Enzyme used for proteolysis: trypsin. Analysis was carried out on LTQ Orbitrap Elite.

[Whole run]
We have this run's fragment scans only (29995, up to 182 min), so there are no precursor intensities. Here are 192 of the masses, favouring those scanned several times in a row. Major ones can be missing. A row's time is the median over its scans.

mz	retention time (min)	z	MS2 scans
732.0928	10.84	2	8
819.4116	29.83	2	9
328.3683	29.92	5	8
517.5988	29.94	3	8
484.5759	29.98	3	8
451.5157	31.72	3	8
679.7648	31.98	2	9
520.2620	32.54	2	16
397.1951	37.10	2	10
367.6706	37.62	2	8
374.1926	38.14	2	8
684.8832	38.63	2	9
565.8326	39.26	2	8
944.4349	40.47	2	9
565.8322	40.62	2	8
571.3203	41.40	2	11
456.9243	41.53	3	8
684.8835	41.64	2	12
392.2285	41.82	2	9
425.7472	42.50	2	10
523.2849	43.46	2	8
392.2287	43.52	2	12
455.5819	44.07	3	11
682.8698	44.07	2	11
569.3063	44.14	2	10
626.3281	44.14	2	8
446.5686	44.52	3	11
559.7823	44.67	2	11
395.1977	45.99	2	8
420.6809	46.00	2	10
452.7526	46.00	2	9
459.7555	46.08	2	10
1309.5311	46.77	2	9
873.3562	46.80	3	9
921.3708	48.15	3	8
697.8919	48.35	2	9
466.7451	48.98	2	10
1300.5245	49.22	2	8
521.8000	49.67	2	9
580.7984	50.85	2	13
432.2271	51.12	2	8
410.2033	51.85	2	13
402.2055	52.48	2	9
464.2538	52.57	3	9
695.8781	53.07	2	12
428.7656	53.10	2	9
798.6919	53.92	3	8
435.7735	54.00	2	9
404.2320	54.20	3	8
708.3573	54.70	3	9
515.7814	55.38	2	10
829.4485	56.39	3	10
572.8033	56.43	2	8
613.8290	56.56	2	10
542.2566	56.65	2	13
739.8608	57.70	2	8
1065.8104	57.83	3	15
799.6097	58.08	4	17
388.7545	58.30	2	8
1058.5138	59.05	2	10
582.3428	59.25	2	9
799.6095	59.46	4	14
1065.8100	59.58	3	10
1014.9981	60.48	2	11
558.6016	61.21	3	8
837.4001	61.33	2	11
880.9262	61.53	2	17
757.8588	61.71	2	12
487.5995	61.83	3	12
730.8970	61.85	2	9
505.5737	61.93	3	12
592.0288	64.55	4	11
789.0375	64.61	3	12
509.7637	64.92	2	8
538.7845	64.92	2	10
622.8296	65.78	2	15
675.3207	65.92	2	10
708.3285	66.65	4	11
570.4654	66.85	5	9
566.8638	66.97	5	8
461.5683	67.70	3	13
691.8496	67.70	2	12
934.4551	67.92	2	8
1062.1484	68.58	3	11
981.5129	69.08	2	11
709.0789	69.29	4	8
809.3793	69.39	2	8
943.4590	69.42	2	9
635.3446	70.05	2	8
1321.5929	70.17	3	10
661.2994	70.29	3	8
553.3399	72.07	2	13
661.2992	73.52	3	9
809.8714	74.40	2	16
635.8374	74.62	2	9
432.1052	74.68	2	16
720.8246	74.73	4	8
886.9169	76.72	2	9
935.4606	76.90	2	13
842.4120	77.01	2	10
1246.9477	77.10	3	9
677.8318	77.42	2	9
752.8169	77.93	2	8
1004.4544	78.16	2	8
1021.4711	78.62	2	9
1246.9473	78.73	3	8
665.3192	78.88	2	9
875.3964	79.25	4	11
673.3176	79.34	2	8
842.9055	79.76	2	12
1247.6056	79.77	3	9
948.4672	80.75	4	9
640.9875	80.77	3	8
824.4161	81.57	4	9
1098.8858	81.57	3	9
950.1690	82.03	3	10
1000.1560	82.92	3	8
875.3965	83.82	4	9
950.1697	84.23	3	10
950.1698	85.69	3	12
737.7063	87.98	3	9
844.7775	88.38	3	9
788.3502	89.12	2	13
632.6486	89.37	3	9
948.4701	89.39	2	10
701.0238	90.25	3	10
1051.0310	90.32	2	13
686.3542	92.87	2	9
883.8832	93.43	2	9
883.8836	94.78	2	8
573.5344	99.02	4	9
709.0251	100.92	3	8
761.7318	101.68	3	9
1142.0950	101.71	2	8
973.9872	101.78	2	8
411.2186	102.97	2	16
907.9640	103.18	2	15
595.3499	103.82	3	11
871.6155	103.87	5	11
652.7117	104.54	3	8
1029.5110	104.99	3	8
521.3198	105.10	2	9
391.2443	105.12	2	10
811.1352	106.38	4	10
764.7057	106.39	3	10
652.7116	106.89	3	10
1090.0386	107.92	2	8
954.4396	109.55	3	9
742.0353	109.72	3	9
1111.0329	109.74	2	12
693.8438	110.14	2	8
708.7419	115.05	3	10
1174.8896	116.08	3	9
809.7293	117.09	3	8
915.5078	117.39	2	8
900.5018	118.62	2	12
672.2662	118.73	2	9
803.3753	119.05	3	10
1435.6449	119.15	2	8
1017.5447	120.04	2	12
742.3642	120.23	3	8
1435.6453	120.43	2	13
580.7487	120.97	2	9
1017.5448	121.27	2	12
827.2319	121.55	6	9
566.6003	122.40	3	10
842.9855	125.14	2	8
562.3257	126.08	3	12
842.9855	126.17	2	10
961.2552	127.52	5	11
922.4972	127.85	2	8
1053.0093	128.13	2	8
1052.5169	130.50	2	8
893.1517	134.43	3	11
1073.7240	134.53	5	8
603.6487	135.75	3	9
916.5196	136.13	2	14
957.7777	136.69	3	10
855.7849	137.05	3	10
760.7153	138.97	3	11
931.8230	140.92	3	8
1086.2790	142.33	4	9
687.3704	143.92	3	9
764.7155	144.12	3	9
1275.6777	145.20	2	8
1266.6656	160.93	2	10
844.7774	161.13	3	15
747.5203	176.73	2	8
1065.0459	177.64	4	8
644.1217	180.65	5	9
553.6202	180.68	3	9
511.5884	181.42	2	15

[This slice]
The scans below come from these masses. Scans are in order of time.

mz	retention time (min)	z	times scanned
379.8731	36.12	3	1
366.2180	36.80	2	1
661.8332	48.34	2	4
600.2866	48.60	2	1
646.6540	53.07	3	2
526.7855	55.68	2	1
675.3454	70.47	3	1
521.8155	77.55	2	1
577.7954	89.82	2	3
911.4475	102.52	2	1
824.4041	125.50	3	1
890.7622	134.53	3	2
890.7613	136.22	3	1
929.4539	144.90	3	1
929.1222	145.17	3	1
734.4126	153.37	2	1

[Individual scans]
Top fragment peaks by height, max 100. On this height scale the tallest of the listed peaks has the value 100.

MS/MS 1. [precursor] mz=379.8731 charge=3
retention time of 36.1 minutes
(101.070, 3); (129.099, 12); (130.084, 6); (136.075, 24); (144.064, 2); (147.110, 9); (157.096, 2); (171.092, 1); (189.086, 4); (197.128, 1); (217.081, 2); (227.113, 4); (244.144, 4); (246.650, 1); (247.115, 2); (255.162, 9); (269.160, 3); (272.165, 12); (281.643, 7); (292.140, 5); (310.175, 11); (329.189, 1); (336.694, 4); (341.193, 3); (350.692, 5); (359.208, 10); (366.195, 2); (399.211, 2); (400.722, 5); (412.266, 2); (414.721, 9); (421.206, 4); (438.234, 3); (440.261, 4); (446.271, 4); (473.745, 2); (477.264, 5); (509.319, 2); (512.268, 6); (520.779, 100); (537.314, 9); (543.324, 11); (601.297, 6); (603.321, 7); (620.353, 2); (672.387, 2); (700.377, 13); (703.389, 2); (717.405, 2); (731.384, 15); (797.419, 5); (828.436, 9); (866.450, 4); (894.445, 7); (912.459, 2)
Call: PSRPVYQYK - firm, 98%
Fragment ions:
520.779 y8(2+)
136.075 imm Y
700.377 b6
310.175 y2
537.314 b5
828.436 b7
147.110 y1
414.721 b7(2+)
601.297 y4
512.268 y8-NH3(2+)
130.084 y1-NH3
797.419 y6
477.264 y7(2+)
350.692 b6(2+)
440.261 internal-SRPV
421.206 y3-NH3
269.160 b5(2+)
101.070 imm Q
438.234 y3
341.193 b3
509.319 a5
399.211 y6(2+)
672.387 a6
157.096 a2
197.128 internal-PV

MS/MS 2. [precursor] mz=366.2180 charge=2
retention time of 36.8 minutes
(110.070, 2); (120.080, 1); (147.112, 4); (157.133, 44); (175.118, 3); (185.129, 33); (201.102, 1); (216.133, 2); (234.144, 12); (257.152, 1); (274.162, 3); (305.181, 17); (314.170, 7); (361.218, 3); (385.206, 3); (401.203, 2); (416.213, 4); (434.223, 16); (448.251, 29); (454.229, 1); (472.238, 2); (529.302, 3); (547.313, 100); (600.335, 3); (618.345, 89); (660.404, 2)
Call: IALEASK - firm, 98%
Fragment ions:
547.313 y5
618.345 y6
157.133 a2
185.129 b2
305.181 y3
434.223 y4
234.144 y2
314.170 internal-ALE
416.213 y4-H2O
147.112 y1
529.302 y5-H2O
274.162 y5(2+)
385.206 internal-ALEA
600.335 y6-H2O
216.133 y2-H2O
401.203 internal-LEAS

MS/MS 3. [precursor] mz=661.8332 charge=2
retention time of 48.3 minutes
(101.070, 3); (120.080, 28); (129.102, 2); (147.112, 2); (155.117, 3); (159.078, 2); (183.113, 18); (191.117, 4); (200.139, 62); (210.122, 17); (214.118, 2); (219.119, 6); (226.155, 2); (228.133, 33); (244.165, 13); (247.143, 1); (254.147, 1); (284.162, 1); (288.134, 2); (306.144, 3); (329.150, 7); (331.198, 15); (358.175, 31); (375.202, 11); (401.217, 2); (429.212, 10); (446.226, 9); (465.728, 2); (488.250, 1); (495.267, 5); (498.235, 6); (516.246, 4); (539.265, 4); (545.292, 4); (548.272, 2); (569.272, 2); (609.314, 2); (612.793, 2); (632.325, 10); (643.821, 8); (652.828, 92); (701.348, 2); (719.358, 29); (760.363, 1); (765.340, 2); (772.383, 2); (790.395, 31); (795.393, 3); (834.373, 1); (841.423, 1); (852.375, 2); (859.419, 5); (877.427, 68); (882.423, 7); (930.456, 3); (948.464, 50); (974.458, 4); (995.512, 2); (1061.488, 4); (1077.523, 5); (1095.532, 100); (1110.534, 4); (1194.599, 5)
Call: QVFASASSVDSPK - firm, 99%
Fragment ions:
1095.532 y11
652.828 precursor-H2O(2+)
200.139 a2
948.464 y10
228.133 b2
358.175 b3-NH3
790.395 y8
719.358 y7
120.080 imm F
210.122 b2-H2O
331.198 y3
244.165 y2
375.202 b3
429.212 b4-NH3
632.325 y6
446.226 y4
1077.523 y11-H2O
1194.599 y12
974.458 b10-H2O
516.246 b5-NH3
545.292 y5
1061.488 b11-H2O
539.265 y11-H2O(2+)
930.456 y10-H2O
306.144 internal-FAS
101.070 a1
288.134 internal-FAS-H2O
226.155 y2-H2O
159.078 internal-AS
147.112 y1
465.728 y10-H2O(2+)
701.348 y7-H2O
772.383 y8-H2O
129.102 y1-H2O
548.272 y11(2+)
247.143 internal-VF
760.363 b8-H2O

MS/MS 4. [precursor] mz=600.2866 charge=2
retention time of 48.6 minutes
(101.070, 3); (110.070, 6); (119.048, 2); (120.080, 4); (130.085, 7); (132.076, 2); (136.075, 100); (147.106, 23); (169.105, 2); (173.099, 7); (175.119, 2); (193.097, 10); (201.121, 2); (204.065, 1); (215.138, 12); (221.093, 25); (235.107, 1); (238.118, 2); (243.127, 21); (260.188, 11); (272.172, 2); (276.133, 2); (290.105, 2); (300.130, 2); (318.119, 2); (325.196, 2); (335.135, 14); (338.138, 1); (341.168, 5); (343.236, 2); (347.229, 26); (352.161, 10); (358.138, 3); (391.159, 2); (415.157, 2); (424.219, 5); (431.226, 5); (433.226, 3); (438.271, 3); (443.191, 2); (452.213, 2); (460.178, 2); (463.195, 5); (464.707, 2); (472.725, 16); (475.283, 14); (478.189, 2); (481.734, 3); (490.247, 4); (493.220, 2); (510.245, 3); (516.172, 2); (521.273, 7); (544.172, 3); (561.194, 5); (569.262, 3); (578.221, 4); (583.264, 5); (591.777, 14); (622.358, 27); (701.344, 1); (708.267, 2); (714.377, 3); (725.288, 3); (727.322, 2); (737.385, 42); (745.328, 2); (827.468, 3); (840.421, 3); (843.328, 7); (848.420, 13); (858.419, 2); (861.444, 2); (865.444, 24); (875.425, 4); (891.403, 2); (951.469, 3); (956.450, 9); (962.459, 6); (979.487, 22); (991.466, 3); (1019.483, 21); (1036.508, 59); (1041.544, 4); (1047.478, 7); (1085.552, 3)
Call: YGNQDFQSIK - firm, 99%
Fragment ions:
136.075 imm Y
1036.508 y9
737.385 y6
622.358 y5
347.229 y3
221.093 b2
865.444 y7
979.487 y8
1019.483 y9-NH3
335.135 b3
591.777 precursor-NH3(2+)
848.420 y7-NH3
193.097 a2
130.085 y1-NH3
962.459 y8-NH3
463.195 b4
561.194 b5-NH3
424.219 y7-H2O(2+)
490.247 y8(2+)
578.221 b5
120.080 imm F
101.070 imm Q
510.245 y9-NH3(2+)
433.226 y7(2+)
481.734 y8-NH3(2+)
725.288 b6
358.138 internal-NQD
391.159 internal-QDF
300.130 internal-GNQ
415.157 internal-GNQD
708.267 b6-NH3
276.133 internal-FQ

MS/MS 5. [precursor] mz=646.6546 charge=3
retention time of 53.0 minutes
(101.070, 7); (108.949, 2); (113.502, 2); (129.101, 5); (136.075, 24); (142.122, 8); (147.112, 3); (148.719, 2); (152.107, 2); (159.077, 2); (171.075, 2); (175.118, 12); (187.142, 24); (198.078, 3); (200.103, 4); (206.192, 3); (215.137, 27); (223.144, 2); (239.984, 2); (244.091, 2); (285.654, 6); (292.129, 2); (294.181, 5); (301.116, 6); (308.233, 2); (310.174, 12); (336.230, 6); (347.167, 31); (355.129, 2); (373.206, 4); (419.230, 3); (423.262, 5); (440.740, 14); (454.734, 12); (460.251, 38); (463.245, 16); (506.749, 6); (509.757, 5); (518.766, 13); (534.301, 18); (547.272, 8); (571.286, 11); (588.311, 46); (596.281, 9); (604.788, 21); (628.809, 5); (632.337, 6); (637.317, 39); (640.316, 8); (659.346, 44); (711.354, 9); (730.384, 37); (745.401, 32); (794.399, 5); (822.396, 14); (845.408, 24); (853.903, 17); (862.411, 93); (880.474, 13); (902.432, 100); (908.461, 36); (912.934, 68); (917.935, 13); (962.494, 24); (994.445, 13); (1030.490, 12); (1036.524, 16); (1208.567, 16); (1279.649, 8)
Call: LTYRPNYQGDAAQIGDR - firm, 99%
Fragment ions:
902.432 y9
862.411 y15(2+)
912.934 y16(2+)
588.311 y5
659.346 y6
460.251 y4
730.384 y7
908.461 b7
745.401 b6
347.167 y3
215.137 b2
187.142 a2
845.408 y8
136.075 imm Y
604.788 b10(2+)
534.301 b4
853.903 y15-NH3(2+)
1036.524 b8
1208.567 b10
518.766 b8(2+)
175.118 y1
454.734 b7(2+)
1030.490 y10
571.286 y5-NH3
547.272 b9(2+)
101.070 imm Q
285.654 y5-H2O(2+)
506.749 y10-H2O(2+)
301.116 internal-QGD
509.757 b8-H2O(2+)
373.206 b6(2+)
200.103 internal-AQ
244.091 internal-GDA
292.129 internal-YQ

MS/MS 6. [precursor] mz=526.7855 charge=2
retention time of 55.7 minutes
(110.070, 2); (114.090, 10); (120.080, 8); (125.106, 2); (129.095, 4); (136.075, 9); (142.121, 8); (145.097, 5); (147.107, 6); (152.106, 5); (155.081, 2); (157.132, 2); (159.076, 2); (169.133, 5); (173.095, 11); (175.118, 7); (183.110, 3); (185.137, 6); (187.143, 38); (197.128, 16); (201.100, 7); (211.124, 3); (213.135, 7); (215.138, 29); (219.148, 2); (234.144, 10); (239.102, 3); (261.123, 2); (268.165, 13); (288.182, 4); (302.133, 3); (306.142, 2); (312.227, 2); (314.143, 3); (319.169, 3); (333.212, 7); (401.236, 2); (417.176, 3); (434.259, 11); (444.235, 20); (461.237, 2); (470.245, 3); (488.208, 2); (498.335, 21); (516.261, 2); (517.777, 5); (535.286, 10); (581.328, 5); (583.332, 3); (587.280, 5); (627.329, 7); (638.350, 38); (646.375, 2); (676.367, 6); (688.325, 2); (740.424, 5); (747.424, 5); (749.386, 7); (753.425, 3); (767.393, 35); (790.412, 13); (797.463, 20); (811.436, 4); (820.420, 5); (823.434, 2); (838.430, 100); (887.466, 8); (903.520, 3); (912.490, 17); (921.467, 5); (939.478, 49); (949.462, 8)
Call: LTAEGFTVSK - firm, 99%
Fragment ions:
838.430 y8
939.478 y9
187.143 a2
638.350 y6
767.393 y7
215.138 b2
197.128 b2-H2O
268.165 b3-H2O
434.259 y4
234.144 y2
120.080 imm F
749.386 y7-H2O
333.212 y3
921.467 y9-H2O
517.777 precursor-H2O(2+)
581.328 y5
820.420 y8-H2O
470.245 y9(2+)
302.133 internal-TAE
461.237 y9-H2O(2+)
306.142 internal-GFT

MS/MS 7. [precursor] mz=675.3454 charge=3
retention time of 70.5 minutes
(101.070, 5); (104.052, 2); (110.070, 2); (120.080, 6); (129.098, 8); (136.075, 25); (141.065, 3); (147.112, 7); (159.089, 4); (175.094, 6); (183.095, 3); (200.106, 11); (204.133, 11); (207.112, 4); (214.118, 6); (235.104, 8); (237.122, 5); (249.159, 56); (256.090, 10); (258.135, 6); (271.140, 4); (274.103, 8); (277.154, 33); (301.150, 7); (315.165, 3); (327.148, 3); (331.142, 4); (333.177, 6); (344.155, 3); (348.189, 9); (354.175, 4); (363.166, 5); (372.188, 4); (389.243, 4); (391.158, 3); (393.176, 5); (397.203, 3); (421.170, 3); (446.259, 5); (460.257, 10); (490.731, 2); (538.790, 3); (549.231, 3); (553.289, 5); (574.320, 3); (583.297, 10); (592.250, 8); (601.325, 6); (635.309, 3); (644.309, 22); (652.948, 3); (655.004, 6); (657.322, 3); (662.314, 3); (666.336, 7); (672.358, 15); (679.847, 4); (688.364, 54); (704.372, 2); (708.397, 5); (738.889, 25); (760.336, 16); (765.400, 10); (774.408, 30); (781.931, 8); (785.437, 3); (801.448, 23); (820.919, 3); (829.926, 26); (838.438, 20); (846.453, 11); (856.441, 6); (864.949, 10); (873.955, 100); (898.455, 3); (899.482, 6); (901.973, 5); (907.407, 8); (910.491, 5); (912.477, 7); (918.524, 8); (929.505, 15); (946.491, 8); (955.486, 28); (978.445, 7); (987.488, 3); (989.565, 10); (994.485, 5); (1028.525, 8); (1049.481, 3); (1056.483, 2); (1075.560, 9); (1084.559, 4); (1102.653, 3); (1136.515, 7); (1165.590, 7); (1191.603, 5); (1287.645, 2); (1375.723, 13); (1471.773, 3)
Call: MAQ[+0.9840]EFANQLASTEIVNKK picked at isotope +1 - speculative, 35%; alternatively MAQEFANQLASTEIVNKK picked at isotope +2 - speculative, 30%
Fragment ions (first sequence):
846.453 y15(2+)
989.565 y9
918.524 y8
781.931 y14(2+)
946.491 y17(2+)
147.112 y1
120.080 imm F
901.973 y16-H2O(2+)
708.397 y13(2+)
101.070 imm Q
1102.653 y10
104.052 imm M

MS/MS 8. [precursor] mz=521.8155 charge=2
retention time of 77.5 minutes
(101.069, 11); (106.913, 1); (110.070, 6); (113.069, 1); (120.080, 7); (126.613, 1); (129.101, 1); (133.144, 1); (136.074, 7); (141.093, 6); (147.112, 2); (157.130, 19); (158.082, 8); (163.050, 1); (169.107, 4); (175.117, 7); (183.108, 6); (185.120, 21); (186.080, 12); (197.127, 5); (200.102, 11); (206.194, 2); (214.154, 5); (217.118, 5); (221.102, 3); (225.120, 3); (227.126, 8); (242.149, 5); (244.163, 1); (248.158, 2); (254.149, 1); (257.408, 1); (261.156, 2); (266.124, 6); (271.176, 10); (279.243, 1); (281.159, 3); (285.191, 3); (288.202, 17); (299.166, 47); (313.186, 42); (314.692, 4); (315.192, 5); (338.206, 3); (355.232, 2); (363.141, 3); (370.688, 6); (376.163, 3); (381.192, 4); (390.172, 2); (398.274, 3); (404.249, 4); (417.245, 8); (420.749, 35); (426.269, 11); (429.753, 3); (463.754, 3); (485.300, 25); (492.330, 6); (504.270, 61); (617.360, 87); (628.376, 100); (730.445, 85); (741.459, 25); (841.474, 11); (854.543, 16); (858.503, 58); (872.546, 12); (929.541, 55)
Call: IAQLLSEIR - firm, 99%
Fragment ions:
617.360 y5
730.445 y6
504.270 y4
858.503 y7
929.541 y8
313.186 b3
420.749 y7-H2O(2+)
288.202 y2
841.474 y7-NH3
200.102 internal-AQ
426.269 b4
101.069 imm Q
271.176 y2-NH3
417.245 y3
175.117 y1
242.149 internal-QL
214.154 internal-QL-CO
429.753 y7(2+)
398.274 a4
285.191 a3
355.232 internal-QLL

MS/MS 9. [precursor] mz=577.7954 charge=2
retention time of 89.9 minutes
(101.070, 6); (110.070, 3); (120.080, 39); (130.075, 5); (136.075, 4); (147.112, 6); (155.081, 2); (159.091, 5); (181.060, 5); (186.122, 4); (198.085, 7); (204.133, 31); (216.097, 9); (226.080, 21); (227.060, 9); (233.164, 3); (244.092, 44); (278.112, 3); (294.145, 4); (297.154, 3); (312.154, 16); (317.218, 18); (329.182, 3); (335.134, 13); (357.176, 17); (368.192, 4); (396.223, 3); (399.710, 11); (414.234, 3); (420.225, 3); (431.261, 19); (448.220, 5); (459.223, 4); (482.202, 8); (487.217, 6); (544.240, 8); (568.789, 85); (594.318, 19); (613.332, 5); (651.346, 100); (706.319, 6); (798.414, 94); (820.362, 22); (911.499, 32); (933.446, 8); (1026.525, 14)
Call: QDIFGYNIGK - firm, 99%
Fragment ions:
651.346 y6
798.414 y7
568.789 precursor-H2O(2+)
244.092 b2
120.080 imm F
911.499 y8
204.133 y2
820.362 b7-H2O
226.080 b2-H2O
594.318 y5
431.261 y4
317.218 y3
357.176 b3
1026.525 y9
335.134 internal-GYN
399.710 y7(2+)
216.097 a2
482.202 internal-FGYN
933.446 b8-H2O
544.240 b5-NH3
706.319 b6-H2O
487.217 b4-NH3
147.112 y1
101.070 a1
448.220 internal-GYNI
186.122 y2-H2O
136.075 imm Y
278.112 internal-YN
414.234 y4-NH3
329.182 a3

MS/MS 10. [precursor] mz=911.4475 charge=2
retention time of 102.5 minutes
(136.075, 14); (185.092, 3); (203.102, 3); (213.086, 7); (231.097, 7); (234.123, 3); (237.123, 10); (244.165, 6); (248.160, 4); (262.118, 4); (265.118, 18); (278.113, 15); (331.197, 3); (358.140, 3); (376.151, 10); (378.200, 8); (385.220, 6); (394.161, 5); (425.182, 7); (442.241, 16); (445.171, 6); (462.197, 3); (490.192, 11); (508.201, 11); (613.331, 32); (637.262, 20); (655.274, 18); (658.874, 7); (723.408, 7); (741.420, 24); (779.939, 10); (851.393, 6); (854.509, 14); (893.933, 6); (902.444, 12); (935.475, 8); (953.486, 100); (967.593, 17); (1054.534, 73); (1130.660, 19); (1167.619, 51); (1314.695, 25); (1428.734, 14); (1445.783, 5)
Call: ETYNFLTPDLWGHTK - firm, 99%
Fragment ions:
953.486 y8
1054.534 y9
1167.619 y10
1314.695 y11
637.262 b5-H2O
655.274 b5
265.118 internal-TY
442.241 y4
278.113 internal-YN
136.075 imm Y
1428.734 y12
902.444 precursor-H2O(2+)
490.192 b4-H2O
508.201 b4
376.151 b3-H2O
237.123 internal-TY-CO
935.475 y8-H2O
213.086 b2-H2O
231.097 b2
425.182 internal-YNF
851.393 b7-H2O
385.220 y3
394.161 b3
248.160 y2
262.118 internal-NF
203.102 a2
234.123 internal-NF-CO

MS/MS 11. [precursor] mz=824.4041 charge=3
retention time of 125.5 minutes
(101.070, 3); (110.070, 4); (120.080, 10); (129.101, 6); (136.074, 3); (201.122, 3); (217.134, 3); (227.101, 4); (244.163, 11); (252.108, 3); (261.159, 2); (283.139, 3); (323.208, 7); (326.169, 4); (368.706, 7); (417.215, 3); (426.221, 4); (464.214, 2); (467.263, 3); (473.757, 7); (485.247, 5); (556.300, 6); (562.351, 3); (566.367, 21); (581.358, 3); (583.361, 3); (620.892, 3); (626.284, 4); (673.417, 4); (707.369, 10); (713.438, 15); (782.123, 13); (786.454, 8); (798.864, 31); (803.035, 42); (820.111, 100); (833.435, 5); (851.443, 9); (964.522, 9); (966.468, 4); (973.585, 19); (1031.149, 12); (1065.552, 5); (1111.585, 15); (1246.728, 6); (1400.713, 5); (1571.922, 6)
Call: unidentified

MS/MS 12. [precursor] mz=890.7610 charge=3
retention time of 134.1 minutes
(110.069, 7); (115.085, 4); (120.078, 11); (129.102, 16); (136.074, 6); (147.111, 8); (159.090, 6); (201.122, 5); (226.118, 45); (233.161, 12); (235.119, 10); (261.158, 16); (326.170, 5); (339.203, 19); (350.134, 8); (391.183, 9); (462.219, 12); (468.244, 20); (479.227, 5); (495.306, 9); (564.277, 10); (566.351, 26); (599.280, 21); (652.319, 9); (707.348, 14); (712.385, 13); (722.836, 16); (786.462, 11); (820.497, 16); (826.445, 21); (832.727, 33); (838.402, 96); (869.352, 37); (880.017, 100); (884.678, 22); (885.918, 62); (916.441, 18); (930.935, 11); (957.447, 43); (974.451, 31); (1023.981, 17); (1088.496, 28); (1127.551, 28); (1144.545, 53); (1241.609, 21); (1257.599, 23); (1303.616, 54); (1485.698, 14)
Call: GVPQIEVSFDLDENGIMNIHAEDK - firm, 99%
Fragment ions:
957.447 y8
974.451 y17(2+)
1127.551 y10
1088.496 y19(2+)
1257.599 y22(2+)
1241.609 y11
599.280 y5
468.244 internal-PQIE
339.203 internal-PQI
1023.981 y18(2+)
129.102 a2
462.219 y4
930.935 y16(2+)
564.277 y10(2+)
391.183 y3
350.134 internal-SFD
147.111 y1
110.069 imm H
479.227 y8(2+)

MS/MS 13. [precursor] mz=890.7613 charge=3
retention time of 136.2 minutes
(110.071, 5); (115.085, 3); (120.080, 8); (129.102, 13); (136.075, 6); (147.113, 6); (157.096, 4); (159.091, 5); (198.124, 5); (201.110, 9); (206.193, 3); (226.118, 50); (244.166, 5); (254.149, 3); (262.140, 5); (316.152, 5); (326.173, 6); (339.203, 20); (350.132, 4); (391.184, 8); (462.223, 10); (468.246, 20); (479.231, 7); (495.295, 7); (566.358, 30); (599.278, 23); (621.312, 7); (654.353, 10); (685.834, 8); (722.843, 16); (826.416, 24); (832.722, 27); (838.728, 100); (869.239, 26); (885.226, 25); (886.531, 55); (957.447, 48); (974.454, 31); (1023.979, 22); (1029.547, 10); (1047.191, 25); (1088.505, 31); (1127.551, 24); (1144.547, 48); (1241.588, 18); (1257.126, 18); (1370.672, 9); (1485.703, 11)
The same precursor as scan 12, but 2 min later. Recurring here: that scan's y5, y8, y8(2+), y10, y11, y17(2+), y18(2+) and y19(2+).
Call: GVPQIEVSFDLDENGIMNIHAEDK - firm, 99%
Fragment ions:
957.447 y8
1088.505 y19(2+)
974.454 y17(2+)
826.416 y7
1127.551 y10
599.278 y5
1023.979 y18(2+)
468.246 internal-PQIE
339.203 internal-PQI
1241.588 y11
129.102 a2
462.223 y4
654.353 internal-PQIEVS
391.184 y3
685.834 y12(2+)
120.080 imm F
479.231 y8(2+)
621.312 y11(2+)
495.295 b5
147.113 y1
262.140 y2
110.071 imm H
316.152 internal-EVS
157.096 b2
254.149 b3

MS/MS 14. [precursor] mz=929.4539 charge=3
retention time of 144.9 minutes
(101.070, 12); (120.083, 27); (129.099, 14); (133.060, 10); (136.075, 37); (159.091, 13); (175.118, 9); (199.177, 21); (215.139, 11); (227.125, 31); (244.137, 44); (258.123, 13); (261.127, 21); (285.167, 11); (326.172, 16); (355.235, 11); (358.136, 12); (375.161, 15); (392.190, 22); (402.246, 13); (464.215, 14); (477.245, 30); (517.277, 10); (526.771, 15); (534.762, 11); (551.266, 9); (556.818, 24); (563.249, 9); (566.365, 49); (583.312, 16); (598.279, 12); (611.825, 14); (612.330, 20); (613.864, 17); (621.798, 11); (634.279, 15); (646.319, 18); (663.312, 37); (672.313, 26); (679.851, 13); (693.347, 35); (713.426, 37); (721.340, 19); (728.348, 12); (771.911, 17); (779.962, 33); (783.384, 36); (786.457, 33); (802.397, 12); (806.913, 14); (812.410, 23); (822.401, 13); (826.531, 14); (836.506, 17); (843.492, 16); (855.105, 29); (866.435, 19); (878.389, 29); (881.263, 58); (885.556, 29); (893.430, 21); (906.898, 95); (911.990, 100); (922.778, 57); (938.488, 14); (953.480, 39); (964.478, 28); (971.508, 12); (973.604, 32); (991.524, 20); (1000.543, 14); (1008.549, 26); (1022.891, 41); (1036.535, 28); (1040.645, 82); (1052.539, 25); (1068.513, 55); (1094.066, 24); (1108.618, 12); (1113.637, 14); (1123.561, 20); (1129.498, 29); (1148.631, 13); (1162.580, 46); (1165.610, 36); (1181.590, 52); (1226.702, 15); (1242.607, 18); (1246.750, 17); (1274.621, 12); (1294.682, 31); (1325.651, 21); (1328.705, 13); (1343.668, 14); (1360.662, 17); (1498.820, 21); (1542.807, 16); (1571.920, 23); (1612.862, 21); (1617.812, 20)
Call: GFQQHDSSELITFLLDGLHEDLNR picked at isotope +2 - good, 90%
Fragment ions:
922.778 precursor-H2O(3+)
1068.513 y9
1181.590 y10
1162.580 y20(2+)
953.480 y8
663.312 b12-H2O(2+)
783.384 y6
1294.682 y11
477.245 y8(2+)
1129.498 b10
1036.535 y18(2+)
120.083 imm F
672.313 b12(2+)
1094.066 y19(2+)
392.190 y6(2+)
646.319 y5
771.911 y13(2+)
1542.807 y13
402.246 y3
598.279 b5
802.397 b14(2+)
621.798 b11(2+)
534.762 y9(2+)
517.277 y4
175.118 y1

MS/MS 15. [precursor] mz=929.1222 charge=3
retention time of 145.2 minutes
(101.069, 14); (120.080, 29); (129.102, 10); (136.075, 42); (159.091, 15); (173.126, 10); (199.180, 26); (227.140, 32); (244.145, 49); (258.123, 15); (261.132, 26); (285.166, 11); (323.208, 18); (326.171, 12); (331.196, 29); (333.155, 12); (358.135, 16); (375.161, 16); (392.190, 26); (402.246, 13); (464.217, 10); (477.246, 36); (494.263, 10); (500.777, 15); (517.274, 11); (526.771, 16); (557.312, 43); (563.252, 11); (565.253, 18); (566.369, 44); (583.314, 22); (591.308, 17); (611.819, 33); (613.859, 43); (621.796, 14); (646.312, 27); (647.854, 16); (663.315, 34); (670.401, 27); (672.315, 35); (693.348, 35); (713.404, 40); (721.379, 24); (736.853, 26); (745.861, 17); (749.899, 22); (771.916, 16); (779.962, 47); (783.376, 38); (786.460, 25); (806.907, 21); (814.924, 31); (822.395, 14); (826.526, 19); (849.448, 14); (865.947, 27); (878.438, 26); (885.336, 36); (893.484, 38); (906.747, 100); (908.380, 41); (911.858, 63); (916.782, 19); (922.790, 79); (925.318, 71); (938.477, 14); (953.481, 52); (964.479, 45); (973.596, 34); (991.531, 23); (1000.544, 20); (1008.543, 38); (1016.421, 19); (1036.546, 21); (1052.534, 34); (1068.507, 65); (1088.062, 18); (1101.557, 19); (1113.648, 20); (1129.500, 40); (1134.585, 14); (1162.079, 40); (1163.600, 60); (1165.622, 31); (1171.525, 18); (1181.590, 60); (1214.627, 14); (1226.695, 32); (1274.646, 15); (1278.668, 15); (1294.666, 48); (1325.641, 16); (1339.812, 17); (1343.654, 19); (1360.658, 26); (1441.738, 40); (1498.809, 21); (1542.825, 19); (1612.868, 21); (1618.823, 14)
Call: GFQQHDSSELITFLLDGLHEDLNR picked at isotope +1 - firm, 99%
Fragment ions:
922.790 precursor-H2O(3+)
1068.507 y9
1181.590 y10
1163.600 y10-H2O
953.481 y8
1294.666 y11
1129.500 b10
1441.738 y12
783.376 y6
477.246 y8(2+)
672.315 b12(2+)
663.315 b12-H2O(2+)
120.080 imm F
646.312 y5
392.190 y6(2+)
736.853 b13-H2O(2+)
878.438 y7-H2O
721.379 y12(2+)
1036.546 y18(2+)
1016.421 b9
565.253 b10(2+)
591.308 y10(2+)
745.861 b13(2+)
647.854 y11(2+)
621.796 b11(2+)
402.246 y3
333.155 b3
517.274 y4

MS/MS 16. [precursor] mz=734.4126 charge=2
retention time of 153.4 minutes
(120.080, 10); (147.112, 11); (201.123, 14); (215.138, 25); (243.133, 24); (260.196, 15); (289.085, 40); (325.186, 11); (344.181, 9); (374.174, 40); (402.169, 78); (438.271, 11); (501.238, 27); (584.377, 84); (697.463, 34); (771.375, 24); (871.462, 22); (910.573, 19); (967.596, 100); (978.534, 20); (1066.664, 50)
Call: [+42.0106]-MDIVGNVLPQVLK - firm, 99%
Fragment ions:
967.596 y9
584.377 y5
402.169 b3
1066.664 y10
374.174 a3
289.085 b2
697.463 y6
501.238 b4
771.375 b7
910.573 y8
260.196 y2
325.186 internal-PQV
438.271 internal-VLPQ
147.112 y1

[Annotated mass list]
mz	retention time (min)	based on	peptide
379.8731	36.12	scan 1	PSRPVYQYK
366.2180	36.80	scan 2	IALEASK
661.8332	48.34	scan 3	QVFASASSVDSPK
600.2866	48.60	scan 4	YGNQDFQSIK
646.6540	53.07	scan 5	LTYRPNYQGDAAQIGDR
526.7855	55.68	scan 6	LTAEGFTVSK
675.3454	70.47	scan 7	MAQ[+0.9840]EFANQLASTEIVNKK picked at isotope +1 (only a guess)
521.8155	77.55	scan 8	IAQLLSEIR
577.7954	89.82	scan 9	QDIFGYNIGK
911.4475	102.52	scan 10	ETYNFLTPDLWGHTK
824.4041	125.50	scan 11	unassigned
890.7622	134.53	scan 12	GVPQIEVSFDLDENGIMNIHAEDK
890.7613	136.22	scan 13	GVPQIEVSFDLDENGIMNIHAEDK
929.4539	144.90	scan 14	GFQQHDSSELITFLLDGLHEDLNR picked at isotope +2
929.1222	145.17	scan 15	GFQQHDSSELITFLLDGLHEDLNR picked at isotope +1
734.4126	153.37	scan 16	[+42.0106]-MDIVGNVLPQVLK